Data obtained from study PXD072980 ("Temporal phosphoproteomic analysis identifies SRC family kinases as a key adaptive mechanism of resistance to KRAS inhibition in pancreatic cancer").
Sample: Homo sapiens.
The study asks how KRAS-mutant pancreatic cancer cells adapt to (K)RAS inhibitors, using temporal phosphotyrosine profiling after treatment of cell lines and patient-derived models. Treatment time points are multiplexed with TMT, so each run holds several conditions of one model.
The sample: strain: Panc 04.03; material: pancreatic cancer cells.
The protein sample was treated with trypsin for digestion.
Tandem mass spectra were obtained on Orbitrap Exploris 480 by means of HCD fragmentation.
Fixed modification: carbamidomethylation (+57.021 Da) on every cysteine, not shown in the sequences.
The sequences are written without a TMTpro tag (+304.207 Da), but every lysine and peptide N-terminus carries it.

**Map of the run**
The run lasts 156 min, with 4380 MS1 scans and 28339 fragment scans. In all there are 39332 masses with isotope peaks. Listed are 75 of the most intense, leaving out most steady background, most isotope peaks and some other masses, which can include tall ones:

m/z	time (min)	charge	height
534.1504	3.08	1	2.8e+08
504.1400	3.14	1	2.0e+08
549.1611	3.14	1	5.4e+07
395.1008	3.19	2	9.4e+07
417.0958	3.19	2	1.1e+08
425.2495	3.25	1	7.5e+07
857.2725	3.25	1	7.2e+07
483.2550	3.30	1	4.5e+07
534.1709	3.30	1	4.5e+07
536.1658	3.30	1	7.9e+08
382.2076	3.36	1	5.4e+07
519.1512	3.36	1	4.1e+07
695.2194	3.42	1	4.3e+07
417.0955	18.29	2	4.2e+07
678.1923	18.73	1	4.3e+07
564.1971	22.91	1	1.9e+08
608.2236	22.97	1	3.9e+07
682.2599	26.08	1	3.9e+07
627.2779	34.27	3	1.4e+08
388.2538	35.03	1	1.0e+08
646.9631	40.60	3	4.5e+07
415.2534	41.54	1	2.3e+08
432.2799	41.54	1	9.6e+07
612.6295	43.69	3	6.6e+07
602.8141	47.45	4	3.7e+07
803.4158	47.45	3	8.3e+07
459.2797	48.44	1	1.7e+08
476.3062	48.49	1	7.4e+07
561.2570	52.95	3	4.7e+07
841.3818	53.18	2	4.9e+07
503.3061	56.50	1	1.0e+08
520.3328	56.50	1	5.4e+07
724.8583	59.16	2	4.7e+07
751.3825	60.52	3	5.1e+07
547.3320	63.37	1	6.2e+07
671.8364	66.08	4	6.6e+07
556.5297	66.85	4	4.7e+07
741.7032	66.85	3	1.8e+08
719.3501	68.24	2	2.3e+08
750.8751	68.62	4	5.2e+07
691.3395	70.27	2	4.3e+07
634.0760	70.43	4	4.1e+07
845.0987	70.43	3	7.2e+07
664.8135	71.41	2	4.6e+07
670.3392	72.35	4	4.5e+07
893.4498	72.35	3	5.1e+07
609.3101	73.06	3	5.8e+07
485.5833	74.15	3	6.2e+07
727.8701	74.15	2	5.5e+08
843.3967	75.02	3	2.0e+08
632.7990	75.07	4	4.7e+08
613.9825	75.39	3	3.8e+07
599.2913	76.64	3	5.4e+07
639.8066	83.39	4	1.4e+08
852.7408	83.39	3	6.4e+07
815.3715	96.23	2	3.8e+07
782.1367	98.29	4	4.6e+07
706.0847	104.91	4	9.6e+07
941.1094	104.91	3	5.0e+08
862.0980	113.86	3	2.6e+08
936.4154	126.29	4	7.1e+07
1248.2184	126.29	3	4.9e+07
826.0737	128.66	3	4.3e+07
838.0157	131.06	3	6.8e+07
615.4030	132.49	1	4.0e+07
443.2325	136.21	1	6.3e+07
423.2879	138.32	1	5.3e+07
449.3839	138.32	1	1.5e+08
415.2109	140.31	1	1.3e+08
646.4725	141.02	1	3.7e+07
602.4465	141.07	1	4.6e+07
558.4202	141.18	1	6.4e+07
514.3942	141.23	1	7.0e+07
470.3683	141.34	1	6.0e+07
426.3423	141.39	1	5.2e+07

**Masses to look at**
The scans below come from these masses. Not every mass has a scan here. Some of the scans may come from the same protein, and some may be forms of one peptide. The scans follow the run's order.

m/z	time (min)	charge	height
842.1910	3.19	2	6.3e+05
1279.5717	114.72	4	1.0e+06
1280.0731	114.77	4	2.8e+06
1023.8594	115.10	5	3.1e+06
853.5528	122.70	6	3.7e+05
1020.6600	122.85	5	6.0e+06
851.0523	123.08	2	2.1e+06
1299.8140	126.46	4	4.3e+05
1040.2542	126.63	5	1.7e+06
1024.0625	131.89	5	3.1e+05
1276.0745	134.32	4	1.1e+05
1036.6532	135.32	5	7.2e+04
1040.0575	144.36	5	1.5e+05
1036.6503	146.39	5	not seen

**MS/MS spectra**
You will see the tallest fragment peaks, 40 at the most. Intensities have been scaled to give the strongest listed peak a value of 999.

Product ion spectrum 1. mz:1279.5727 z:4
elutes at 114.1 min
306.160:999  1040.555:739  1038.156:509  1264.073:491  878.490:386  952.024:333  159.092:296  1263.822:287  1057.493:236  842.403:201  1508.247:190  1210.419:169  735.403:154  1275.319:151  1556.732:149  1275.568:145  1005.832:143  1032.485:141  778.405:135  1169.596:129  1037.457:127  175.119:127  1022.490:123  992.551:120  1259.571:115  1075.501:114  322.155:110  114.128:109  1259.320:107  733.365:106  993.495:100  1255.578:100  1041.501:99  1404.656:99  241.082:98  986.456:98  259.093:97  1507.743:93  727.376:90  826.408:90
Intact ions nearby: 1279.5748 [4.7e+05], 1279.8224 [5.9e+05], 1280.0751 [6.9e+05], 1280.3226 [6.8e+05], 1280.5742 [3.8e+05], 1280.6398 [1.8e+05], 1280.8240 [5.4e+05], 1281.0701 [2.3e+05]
Peptide matches:
1) M[Oxidation]AGFDGSAWDEEEEEPPDHQY[Phospho]YNDFPGKEPPLGGVVDMR [weak, 45%]
2) M[Oxidation]AGFDGSAWDEEEEEPPDHQYY[Phospho]NDFPGKEPPLGGVVDMR [weak, 45%]
Labelled peaks under the best match: 175.12 = y1, 306.16 = y2, 733.37 = y7, 1040.56 = y10, 1169.60 = y11, 878.49 = y14 2+, 952.02 = y15 2+, 1556.73 = y24 2+, 1038.16 = y24 3+, 727.38 = b4, 842.40 = b5, 986.46 = b7, 1057.49 = b8, 778.41 = b5-CH4SO, 993.50 = b8-CH4SO, 1275.32 = parent-NH3 4+, 241.08 = int(EE-H2O), 259.09 = int(EE), 159.09 = Imm-W, 1275.57 = parent-NH3 4+ 13C

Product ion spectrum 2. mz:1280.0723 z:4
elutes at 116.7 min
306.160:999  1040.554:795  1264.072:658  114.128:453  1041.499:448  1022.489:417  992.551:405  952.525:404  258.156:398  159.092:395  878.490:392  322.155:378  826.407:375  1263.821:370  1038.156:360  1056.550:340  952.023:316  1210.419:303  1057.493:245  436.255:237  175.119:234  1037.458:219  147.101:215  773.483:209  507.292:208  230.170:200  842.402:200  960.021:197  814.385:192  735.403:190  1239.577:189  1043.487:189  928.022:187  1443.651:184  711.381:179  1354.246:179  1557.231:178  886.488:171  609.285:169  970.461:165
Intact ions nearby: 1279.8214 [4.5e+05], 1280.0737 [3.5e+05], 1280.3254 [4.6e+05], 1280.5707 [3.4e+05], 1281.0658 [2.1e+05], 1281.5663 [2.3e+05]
Peptide matches:
1) MAGFDGSAWDEEEEEPPDHQY[Phospho]YNDFPGKEPPLGGVVDM[Oxidation]R with an M+2 precursor [weak, 40%]
2) MAGFDGSAWDEEEEEPPDHQYY[Phospho]NDFPGKEPPLGGVVDM[Oxidation]R with an M+2 precursor [weak, 40%]
3) anything else [very weak, 20%]
Labelled peaks under the best match: 175.12 = y1, 322.16 = y2, 1056.55 = y10, 886.49 = y14 2+, 960.02 = y15 2+, 1043.49 = y24 3+, 436.26 = b1, 507.29 = b2, 711.38 = b4, 826.41 = b5, 970.46 = b7, 1041.50 = b8, 258.16 = y2-CH4SO, 992.55 = y10-CH4SO, 928.02 = y15-CH4SO 2+, 159.09 = Imm-W

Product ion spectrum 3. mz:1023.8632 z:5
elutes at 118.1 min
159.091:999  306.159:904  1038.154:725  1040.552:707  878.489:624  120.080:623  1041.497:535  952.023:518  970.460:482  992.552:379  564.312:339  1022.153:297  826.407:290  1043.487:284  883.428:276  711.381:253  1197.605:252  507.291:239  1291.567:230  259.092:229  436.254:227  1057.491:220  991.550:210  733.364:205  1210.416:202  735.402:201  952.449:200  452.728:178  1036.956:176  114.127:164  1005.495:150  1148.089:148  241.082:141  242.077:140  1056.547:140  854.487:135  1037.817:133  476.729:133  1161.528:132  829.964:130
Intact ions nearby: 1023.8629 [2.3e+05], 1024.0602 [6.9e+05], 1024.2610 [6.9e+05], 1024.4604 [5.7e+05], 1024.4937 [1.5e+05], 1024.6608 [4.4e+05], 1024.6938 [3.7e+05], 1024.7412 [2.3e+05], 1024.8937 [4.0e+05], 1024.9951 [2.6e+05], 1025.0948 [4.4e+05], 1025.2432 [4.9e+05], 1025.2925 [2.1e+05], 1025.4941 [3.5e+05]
Peptide matches:
1) MAGFDGSAW[Oxidation]DEEEEEPPDHQY[Phospho]YNDFPGKEPPLGGVVDMR [weak, 60%]
2) MAGFDGSAWDEEEEEPPDH[Oxidation]QY[Phospho]YNDFPGKEPPLGGVVDMR [very weak, 20%]
3) MAGFDGSAWDEEEEEP[Oxidation]PDHQY[Phospho]YNDFPGKEPPLGGVVDMR [very weak, 5%]
4) MAGFDGSAWDEEEEEPP[Oxidation]DHQY[Phospho]YNDFPGKEPPLGGVVDMR [very weak, 5%]
Labelled peaks under the best match: 306.16 = y2, 733.36 = y7, 1040.55 = y10, 829.96 = y13 2+, 878.49 = y14 2+, 952.02 = y15 2+, 1148.09 = y18 2+, 1038.15 = y24 3+, 1291.57 = y30 3+, 436.25 = b1, 507.29 = b2, 564.31 = b3, 711.38 = b4, 826.41 = b5, 883.43 = b6, 970.46 = b7, 1041.50 = b8, 952.45 = b7-H2O, 241.08 = int(EE-H2O), 259.09 = int(EE), 120.08 = Imm-F, 159.09 = Imm-W

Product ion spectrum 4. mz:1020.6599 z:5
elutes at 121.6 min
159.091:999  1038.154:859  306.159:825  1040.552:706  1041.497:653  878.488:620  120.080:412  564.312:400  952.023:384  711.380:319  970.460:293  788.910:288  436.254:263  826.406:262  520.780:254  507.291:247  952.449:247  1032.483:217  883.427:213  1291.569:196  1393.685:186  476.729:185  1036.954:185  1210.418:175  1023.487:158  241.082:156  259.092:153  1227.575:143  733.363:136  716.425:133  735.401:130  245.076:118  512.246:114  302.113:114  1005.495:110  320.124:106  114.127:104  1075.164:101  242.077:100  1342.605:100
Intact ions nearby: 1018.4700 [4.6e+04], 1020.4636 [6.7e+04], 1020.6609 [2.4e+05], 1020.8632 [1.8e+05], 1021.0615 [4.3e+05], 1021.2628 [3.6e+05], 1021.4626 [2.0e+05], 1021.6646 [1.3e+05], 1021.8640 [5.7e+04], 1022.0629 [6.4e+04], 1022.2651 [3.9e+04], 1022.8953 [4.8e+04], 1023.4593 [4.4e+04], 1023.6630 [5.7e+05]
Peptide matches:
1) MAGFDGSAWDEEEEEPPDHQY[Phospho]YNDFPGKEPPLGGVVDMR [weak, 45%]
2) MAGFDGSAWDEEEEEPPDHQYY[Phospho]NDFPGKEPPLGGVVDMR [weak, 45%]
Labelled peaks under the best match: 306.16 = y2, 733.36 = y7, 1040.55 = y10, 520.78 = y10 2+, 878.49 = y14 2+, 952.02 = y15 2+, 1038.15 = y24 3+, 1291.57 = y30 3+, 436.25 = b1, 507.29 = b2, 564.31 = b3, 711.38 = b4, 826.41 = b5, 883.43 = b6, 970.46 = b7, 1041.50 = b8, 1227.58 = b9, 1342.61 = b10, 952.45 = b7-H2O, 1023.49 = b8-H2O, 241.08 = int(EE-H2O), 245.08 = int(DE), 259.09 = int(EE), 302.11 = int(WD), 320.12 = int(GFD), 716.43 = int(PGKE), 120.08 = Imm-F, 159.09 = Imm-W

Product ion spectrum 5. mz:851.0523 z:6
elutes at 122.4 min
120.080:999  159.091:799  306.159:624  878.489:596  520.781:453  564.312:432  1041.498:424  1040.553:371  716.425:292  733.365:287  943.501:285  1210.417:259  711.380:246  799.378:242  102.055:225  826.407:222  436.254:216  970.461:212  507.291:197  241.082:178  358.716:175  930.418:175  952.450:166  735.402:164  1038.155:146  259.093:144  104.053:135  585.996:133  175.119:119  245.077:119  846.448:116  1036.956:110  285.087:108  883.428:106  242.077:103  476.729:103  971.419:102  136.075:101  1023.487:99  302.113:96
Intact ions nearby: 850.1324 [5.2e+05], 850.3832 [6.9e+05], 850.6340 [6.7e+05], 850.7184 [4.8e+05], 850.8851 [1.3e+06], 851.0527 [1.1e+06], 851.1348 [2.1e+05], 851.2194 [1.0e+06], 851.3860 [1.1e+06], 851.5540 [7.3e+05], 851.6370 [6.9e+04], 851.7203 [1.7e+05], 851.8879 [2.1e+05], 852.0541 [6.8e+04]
Peptide matches:
1) MAGFDGSAWDEEEEEPPDHQY[Phospho]YNDFPGKEPPLGGVVDMR with an M+2 precursor [weak, 45%]
2) MAGFDGSAWDEEEEEPPDHQYY[Phospho]NDFPGKEPPLGGVVDMR with an M+2 precursor [weak, 45%]
Labelled peaks under the best match: 175.12 = y1, 306.16 = y2, 733.37 = y7, 846.45 = y8, 943.50 = y9, 1040.55 = y10, 520.78 = y10 2+, 878.49 = y14 2+, 586.00 = y14 3+, 1038.16 = y24 3+, 436.25 = b1, 507.29 = b2, 564.31 = b3, 711.38 = b4, 826.41 = b5, 883.43 = b6, 970.46 = b7, 1041.50 = b8, 952.45 = b7-H2O, 1023.49 = b8-H2O, 241.08 = int(EE-H2O), 245.08 = int(DE), 259.09 = int(EE), 302.11 = int(WD), 716.43 = int(PGKE), 102.06 = Imm-E, 104.05 = Imm-M, 120.08 = Imm-F, 136.08 = Imm-Y, 159.09 = Imm-W

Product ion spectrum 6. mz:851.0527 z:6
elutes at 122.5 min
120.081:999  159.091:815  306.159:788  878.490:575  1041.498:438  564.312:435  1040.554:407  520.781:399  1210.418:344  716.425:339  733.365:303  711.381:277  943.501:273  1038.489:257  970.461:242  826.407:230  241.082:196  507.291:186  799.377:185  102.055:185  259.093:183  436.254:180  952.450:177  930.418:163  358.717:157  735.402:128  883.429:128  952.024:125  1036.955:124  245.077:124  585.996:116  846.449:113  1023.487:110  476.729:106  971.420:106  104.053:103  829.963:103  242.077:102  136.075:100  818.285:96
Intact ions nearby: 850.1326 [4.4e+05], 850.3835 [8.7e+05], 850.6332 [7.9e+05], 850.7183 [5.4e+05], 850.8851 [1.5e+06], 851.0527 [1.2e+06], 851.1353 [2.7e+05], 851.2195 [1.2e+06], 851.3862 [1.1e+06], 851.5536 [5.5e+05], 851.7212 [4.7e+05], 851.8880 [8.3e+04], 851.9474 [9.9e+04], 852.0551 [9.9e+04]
Peptide matches:
1) MAGFDGSAWDEEEEEPPDHQY[Phospho]YNDFPGKEPPLGGVVDMR with an M+2 precursor [weak, 45%]
2) MAGFDGSAWDEEEEEPPDHQYY[Phospho]NDFPGKEPPLGGVVDMR with an M+2 precursor [weak, 45%]
Labelled peaks under the best match: 306.16 = y2, 733.37 = y7, 846.45 = y8, 943.50 = y9, 1040.55 = y10, 520.78 = y10 2+, 829.96 = y13 2+, 878.49 = y14 2+, 586.00 = y14 3+, 952.02 = y15 2+, 436.25 = b1, 507.29 = b2, 564.31 = b3, 711.38 = b4, 826.41 = b5, 883.43 = b6, 970.46 = b7, 1041.50 = b8, 952.45 = b7-H2O, 1023.49 = b8-H2O, 241.08 = int(EE-H2O), 245.08 = int(DE), 259.09 = int(EE), 716.43 = int(PGKE), 818.29 = int(PPDHQY[Phospho]), 102.06 = Imm-E, 104.05 = Imm-M, 120.08 = Imm-F, 136.08 = Imm-Y, 159.09 = Imm-W

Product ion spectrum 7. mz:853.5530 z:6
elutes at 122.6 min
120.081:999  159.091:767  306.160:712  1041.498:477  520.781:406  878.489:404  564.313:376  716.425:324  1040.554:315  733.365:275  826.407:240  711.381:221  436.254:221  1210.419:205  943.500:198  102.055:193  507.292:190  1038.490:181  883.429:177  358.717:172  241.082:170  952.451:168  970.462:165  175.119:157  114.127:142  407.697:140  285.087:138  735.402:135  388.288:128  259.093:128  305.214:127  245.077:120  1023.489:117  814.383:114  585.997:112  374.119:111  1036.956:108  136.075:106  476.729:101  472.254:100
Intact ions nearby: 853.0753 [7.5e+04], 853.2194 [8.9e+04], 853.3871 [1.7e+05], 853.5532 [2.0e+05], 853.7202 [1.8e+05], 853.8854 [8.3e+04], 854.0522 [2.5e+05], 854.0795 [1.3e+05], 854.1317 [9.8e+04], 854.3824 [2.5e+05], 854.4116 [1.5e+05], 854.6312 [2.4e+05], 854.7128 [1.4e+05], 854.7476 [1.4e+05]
Peptide matches:
1) MAGFDGS[Phospho]AW[Oxidation]DEEEEEPPDHQYYNDFPGKEPPLGGVVDMR with an M+1 precursor [weak, 60%]
2) MAGFDGS[Phospho]AWDEEEEEPPDH[Oxidation]QYYNDFPGKEPPLGGVVDMR with an M+1 precursor [very weak, 20%]
3) anything else [very weak, 20%]
Labelled peaks under the best match: 175.12 = y1, 306.16 = y2, 733.37 = y7, 943.50 = y9, 472.25 = y9 2+, 1040.55 = y10, 520.78 = y10 2+, 878.49 = y14 2+, 586.00 = y14 3+, 436.25 = b1, 507.29 = b2, 564.31 = b3, 711.38 = b4, 826.41 = b5, 883.43 = b6, 952.45 = b7-H3PO4, 1023.49 = b8-H3PO4, 241.08 = int(EE-H2O), 245.08 = int(DE), 259.09 = int(EE), 374.12 = int(DEE), 716.43 = int(PGKE), 102.06 = Imm-E, 120.08 = Imm-F, 136.08 = Imm-Y, 159.09 = Imm-W, 305.21 = tag ion

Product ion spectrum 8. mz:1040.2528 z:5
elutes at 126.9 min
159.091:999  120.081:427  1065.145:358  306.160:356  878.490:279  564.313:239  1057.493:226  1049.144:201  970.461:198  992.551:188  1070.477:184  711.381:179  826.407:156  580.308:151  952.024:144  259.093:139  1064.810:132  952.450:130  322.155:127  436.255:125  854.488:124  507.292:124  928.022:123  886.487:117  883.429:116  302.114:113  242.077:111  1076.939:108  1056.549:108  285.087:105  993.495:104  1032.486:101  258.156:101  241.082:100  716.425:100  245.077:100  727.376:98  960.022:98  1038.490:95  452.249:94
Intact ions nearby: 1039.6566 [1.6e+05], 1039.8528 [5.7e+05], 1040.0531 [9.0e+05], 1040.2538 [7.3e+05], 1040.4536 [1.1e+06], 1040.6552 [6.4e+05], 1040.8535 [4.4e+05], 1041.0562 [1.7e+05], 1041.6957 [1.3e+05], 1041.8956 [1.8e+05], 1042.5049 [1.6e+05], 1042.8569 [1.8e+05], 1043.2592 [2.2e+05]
Peptide matches:
1) MAGFDGSAWDEEEEEPPDHQY[Phospho]Y[Phospho]NDFPGKEPPLGGVVDM[Oxidation]R with an M+2 precursor [strong, 90%]
Labelled peaks: 322.16 = y2, 1056.55 = y10, 886.49 = y14 2+, 960.02 = y15 2+, 436.26 = b1, 507.29 = b2, 564.31 = b3, 711.38 = b4, 826.41 = b5, 883.43 = b6, 970.46 = b7, 258.16 = y2-CH4SO, 992.55 = y10-CH4SO, 854.49 = y14-CH4SO 2+, 928.02 = y15-CH4SO 2+, 952.45 = b7-H2O, 241.08 = int(EE-H2O), 245.08 = int(DE), 259.09 = int(EE), 302.11 = int(WD), 716.43 = int(PGKE), 120.08 = Imm-F, 159.09 = Imm-W

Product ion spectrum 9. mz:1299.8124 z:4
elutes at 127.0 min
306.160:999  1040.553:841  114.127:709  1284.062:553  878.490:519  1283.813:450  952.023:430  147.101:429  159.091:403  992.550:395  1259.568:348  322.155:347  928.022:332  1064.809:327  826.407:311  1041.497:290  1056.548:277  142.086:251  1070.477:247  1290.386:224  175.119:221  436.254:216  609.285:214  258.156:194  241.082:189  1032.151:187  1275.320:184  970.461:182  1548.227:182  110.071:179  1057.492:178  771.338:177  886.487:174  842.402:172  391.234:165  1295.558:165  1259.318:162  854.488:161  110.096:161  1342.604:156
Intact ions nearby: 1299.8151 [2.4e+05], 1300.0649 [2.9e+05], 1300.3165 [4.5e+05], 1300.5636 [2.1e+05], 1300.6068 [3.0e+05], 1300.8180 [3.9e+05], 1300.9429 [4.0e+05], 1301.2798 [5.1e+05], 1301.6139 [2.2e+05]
Peptide matches:
1) MAGFDGSAWDEEEEEPPDH[Oxidation]QY[Phospho]Y[Phospho]NDFPGKEPPLGGVVDMR with an M+1 precursor [very weak, 25%]
2) MAGFDGSAWDEEEEEPPDHQY[Phospho]Y[Phospho]NDFPGKEPPLGGVVDM[Oxidation]R with an M+1 precursor [very weak, 15%]
3) M[Oxidation]AGFDGSAWDEEEEEPPDHQY[Phospho]Y[Phospho]NDFPGKEPPLGGVVDMR with an M+1 precursor [very weak, 15%]
4) MAGFDGSAW[Oxidation]DEEEEEPPDHQY[Phospho]Y[Phospho]NDFPGKEPPLGGVVDMR with an M+1 precursor [very weak, 10%]
5) anything else [very weak, 35%]
Labelled peaks under the best match: 175.12 = y1, 306.16 = y2, 1040.55 = y10, 878.49 = y14 2+, 952.02 = y15 2+, 436.25 = b1, 826.41 = b5, 970.46 = b7, 1041.50 = b8, 1342.60 = b10, 110.07 = Imm-H, 159.09 = Imm-W

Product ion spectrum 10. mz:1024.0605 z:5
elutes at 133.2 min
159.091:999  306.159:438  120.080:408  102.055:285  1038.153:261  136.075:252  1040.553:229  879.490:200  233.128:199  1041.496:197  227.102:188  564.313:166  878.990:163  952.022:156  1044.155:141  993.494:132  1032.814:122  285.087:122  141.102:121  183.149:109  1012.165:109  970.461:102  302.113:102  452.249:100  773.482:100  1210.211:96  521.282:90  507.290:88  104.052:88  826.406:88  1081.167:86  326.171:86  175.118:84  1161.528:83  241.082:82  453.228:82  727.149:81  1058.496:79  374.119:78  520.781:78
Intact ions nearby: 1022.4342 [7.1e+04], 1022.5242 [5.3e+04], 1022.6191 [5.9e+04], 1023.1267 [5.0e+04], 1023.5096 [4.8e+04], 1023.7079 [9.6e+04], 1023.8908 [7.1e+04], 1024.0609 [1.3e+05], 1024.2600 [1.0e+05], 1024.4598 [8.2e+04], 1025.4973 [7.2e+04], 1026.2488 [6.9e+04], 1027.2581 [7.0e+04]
Peptide matches:
1) M[Oxidation]AGFDGSAWDEEEEEPPDHQYY[Phospho]NDFPGKEPPLGGVVDMR with an M+1 precursor [very weak, 20%]
2) M[Oxidation]AGFDGSAWDEEEEEPPDHQY[Phospho]YNDFPGKEPPLGGVVDMR with an M+1 precursor [very weak, 20%]
3) MAGFDGS[Phospho]AW[Oxidation]DEEEEEPPDHQYYNDFPGKEPPLGGVVDMR with an M+1 precursor [very weak, 10%]
4) anything else [weak, 50%]
Labelled peaks under the best match: 175.12 = y1, 306.16 = y2, 1040.55 = y10, 520.78 = y10 2+, 952.02 = y15 2+, 1038.15 = y24 3+, 1081.17 = y25 3+, 1210.21 = y28 3+, 452.25 = b1, 993.49 = b8-CH4SO, 227.10 = int(EP), 302.11 = int(WD), 374.12 = int(DEE), 102.06 = Imm-E, 104.05 = Imm-M, 120.08 = Imm-F, 136.08 = Imm-Y, 159.09 = Imm-W, 521.28 = y10 2+ 13C

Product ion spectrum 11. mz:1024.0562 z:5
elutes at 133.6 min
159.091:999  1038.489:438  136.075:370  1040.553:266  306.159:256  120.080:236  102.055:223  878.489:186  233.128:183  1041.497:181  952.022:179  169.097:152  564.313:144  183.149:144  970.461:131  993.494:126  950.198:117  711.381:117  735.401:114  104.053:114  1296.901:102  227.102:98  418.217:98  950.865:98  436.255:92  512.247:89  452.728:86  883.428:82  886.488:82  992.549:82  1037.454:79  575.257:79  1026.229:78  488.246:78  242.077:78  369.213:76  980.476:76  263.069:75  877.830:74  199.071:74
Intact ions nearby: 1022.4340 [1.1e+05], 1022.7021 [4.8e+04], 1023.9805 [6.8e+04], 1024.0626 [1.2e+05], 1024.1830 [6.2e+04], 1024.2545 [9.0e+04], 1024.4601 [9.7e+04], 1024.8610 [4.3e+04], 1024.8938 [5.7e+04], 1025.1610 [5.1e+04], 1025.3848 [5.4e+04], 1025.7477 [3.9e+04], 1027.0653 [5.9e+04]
Peptide matches:
1) MAGFDGS[Phospho]AW[Oxidation]DEEEEEPPDHQYYNDFPGKEPPLGGVVDMR with an M+1 precursor [weak, 40%]
2) MAGFDGS[Phospho]AWDEEEEEPPDH[Oxidation]QYYNDFPGKEPPLGGVVDMR with an M+1 precursor [very weak, 10%]
3) anything else [weak, 50%]
Labelled peaks under the best match: 306.16 = y2, 1040.55 = y10, 878.49 = y14 2+, 952.02 = y15 2+, 436.26 = b1, 564.31 = b3, 711.38 = b4, 883.43 = b6, 227.10 = int(EP), 575.26 = int(PPDHQ), 102.06 = Imm-E, 104.05 = Imm-M, 120.08 = Imm-F, 136.08 = Imm-Y, 159.09 = Imm-W

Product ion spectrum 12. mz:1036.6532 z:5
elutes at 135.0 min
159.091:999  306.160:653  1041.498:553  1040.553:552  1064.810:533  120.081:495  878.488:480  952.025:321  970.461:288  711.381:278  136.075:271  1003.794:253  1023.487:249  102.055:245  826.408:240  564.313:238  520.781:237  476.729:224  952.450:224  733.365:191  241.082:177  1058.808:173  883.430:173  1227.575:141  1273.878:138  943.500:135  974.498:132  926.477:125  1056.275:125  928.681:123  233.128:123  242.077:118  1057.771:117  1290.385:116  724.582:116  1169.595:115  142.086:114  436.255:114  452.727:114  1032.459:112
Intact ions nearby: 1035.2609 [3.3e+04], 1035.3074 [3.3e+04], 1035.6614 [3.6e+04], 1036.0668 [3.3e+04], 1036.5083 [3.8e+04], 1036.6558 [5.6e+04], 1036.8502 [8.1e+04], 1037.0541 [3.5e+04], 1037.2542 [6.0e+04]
Peptide matches:
1) MAGFDGSAWDEEEEEPPDHQY[Phospho]Y[Phospho]NDFPGKEPPLGGVVDMR [strong, 90%]
Labelled peaks: 306.16 = y2, 733.37 = y7, 943.50 = y9, 1040.55 = y10, 520.78 = y10 2+, 1169.60 = y11, 878.49 = y14 2+, 952.03 = y15 2+, 1032.46 = y23 3+, 1064.81 = y24 3+, 436.26 = b1, 564.31 = b3, 711.38 = b4, 826.41 = b5, 883.43 = b6, 970.46 = b7, 1041.50 = b8, 1227.58 = b9, 926.48 = y9-NH3, 952.45 = b7-H2O, 1023.49 = b8-H2O, 102.06 = Imm-E, 120.08 = Imm-F, 136.08 = Imm-Y, 159.09 = Imm-W

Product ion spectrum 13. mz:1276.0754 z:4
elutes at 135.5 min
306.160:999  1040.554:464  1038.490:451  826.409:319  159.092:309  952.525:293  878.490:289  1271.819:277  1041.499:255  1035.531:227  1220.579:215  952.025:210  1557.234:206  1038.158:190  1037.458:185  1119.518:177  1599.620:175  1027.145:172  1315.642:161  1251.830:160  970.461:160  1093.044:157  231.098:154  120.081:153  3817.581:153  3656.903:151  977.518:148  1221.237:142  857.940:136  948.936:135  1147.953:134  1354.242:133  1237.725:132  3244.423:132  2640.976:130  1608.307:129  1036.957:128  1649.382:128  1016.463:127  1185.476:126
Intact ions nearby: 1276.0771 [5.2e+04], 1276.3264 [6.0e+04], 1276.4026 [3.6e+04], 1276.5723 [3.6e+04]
Peptide matches:
1) MAGFDGSAWDEEEEEPPDHQYY[Phospho]NDFPGKEPPLGGVVDMR with an M+2 precursor [very weak, 25%]
2) MAGFDGSAWDEEEEEPPDHQY[Phospho]YNDFPGKEPPLGGVVDMR with an M+2 precursor [very weak, 25%]
3) MAGFDGSAWDEEEEEPPDHQY[Phospho]YN[Deamidated]DFPGKEPPLGGVVDMR with an M+1 precursor [very weak, 5%]
4) anything else [weak, 45%]
Labelled peaks under the best match: 306.16 = y2, 1040.55 = y10, 878.49 = y14 2+, 952.03 = y15 2+, 1038.16 = y24 3+, 826.41 = b5, 970.46 = b7, 1041.50 = b8, 120.08 = Imm-F, 159.09 = Imm-W, 952.53 = y15 2+ 13C, 1038.49 = y24 3+ 13C

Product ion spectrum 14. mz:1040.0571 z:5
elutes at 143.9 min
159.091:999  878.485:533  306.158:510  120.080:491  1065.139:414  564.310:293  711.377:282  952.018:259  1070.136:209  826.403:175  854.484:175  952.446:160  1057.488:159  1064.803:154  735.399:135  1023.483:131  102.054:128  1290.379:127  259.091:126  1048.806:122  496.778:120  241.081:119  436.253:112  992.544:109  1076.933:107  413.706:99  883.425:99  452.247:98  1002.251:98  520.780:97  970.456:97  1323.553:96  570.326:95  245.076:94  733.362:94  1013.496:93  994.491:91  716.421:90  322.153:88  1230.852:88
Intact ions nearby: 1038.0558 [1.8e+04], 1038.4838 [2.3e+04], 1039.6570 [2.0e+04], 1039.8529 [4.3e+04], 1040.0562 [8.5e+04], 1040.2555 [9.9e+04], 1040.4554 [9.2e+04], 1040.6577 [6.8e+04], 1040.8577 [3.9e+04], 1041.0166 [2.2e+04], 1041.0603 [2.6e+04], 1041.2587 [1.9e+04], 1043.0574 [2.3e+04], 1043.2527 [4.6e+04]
Peptide matches:
1) MAGFDGSAW[Oxidation]DEEEEEPPDHQY[Phospho]Y[Phospho]NDFPGKEPPLGGVVDMR with an M+1 precursor [weak, 60%]
2) MAGFDGSAWDEEEEEPPDH[Oxidation]QY[Phospho]Y[Phospho]NDFPGKEPPLGGVVDMR with an M+1 precursor [very weak, 20%]
3) anything else [very weak, 20%]
Labelled peaks under the best match: 306.16 = y2, 733.36 = y7, 520.78 = y10 2+, 878.49 = y14 2+, 952.02 = y15 2+, 1064.80 = y24 3+, 436.25 = b1, 564.31 = b3, 711.38 = b4, 826.40 = b5, 883.43 = b6, 970.46 = b7, 952.45 = b7-H2O, 1023.48 = b8-H2O, 241.08 = int(EE-H2O), 245.08 = int(DE), 259.09 = int(EE), 716.42 = int(PGKE), 102.05 = Imm-E, 120.08 = Imm-F, 159.09 = Imm-W, 1065.14 = y24 3+ 13C

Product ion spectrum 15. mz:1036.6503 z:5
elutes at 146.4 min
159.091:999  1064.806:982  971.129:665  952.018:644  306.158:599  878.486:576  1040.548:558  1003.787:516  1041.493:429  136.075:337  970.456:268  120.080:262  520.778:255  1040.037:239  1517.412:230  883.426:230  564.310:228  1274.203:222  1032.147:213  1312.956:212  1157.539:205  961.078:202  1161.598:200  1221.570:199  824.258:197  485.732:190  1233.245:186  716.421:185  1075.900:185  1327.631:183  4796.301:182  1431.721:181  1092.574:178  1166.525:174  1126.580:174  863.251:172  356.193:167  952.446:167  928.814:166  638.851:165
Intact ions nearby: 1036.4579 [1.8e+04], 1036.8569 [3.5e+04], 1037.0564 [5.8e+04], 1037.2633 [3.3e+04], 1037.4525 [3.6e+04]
The same precursor as scan 12, but 11 min later. The peaks in common include that scan's b7, b8, y2, y10, y10 2+, y14 2+, y15 2+ and y24 3+.
Peptide matches:
1) MAGFDGSAWDEEEEEPPDHQY[Phospho]Y[Phospho]NDFPGKEPPLGGVVDMR [weak, 60%]
2) anything else [weak, 40%]
Labelled peaks: 306.16 = y2, 1040.55 = y10, 520.78 = y10 2+, 878.49 = y14 2+, 952.02 = y15 2+, 1064.81 = y24 3+, 564.31 = b3, 883.43 = b6, 970.46 = b7, 1041.49 = b8, 952.45 = b7-H2O, 716.42 = int(PGKE), 120.08 = Imm-F, 136.08 = Imm-Y, 159.09 = Imm-W

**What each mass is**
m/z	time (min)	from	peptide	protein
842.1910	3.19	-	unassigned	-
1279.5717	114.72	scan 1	M[Oxidation]AGFDGSAWDEEEEEPPDHQY[Phospho]YNDFPGKEPPLGGVVDMR (site uncertain)	SHC1
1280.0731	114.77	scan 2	MAGFDGSAWDEEEEEPPDHQY[Phospho]YNDFPGKEPPLGGVVDM[Oxidation]R with an M+2 precursor (only a guess)	SHC1, if the peptide is right
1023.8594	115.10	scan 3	MAGFDGSAW[Oxidation]DEEEEEPPDHQY[Phospho]YNDFPGKEPPLGGVVDMR (site uncertain)	SHC1
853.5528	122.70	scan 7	MAGFDGS[Phospho]AW[Oxidation]DEEEEEPPDHQYYNDFPGKEPPLGGVVDMR with an M+1 precursor (uncertain)	SHC1, if the peptide is right
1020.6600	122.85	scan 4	MAGFDGSAWDEEEEEPPDHQY[Phospho]YNDFPGKEPPLGGVVDMR (site uncertain)	SHC1
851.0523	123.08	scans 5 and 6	MAGFDGSAWDEEEEEPPDHQY[Phospho]YNDFPGKEPPLGGVVDMR with an M+2 precursor (site uncertain)	SHC1
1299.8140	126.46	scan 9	MAGFDGSAWDEEEEEPPDH[Oxidation]QY[Phospho]Y[Phospho]NDFPGKEPPLGGVVDMR with an M+1 precursor (only a guess)	SHC1, if the peptide is right
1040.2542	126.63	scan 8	MAGFDGSAWDEEEEEPPDHQY[Phospho]Y[Phospho]NDFPGKEPPLGGVVDM[Oxidation]R with an M+2 precursor	SHC1
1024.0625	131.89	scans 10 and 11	MAGFDGS[Phospho]AW[Oxidation]DEEEEEPPDHQYYNDFPGKEPPLGGVVDMR with an M+1 precursor (only a guess)	SHC1, if the peptide is right
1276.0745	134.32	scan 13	MAGFDGSAWDEEEEEPPDHQYY[Phospho]NDFPGKEPPLGGVVDMR with an M+2 precursor (only a guess)	SHC1, if the peptide is right
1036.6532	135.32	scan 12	MAGFDGSAWDEEEEEPPDHQY[Phospho]Y[Phospho]NDFPGKEPPLGGVVDMR	SHC1
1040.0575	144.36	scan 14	MAGFDGSAW[Oxidation]DEEEEEPPDHQY[Phospho]Y[Phospho]NDFPGKEPPLGGVVDMR with an M+1 precursor (uncertain)	SHC1, if the peptide is right
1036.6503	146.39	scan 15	MAGFDGSAWDEEEEEPPDHQY[Phospho]Y[Phospho]NDFPGKEPPLGGVVDMR (uncertain)	SHC1, if the peptide is right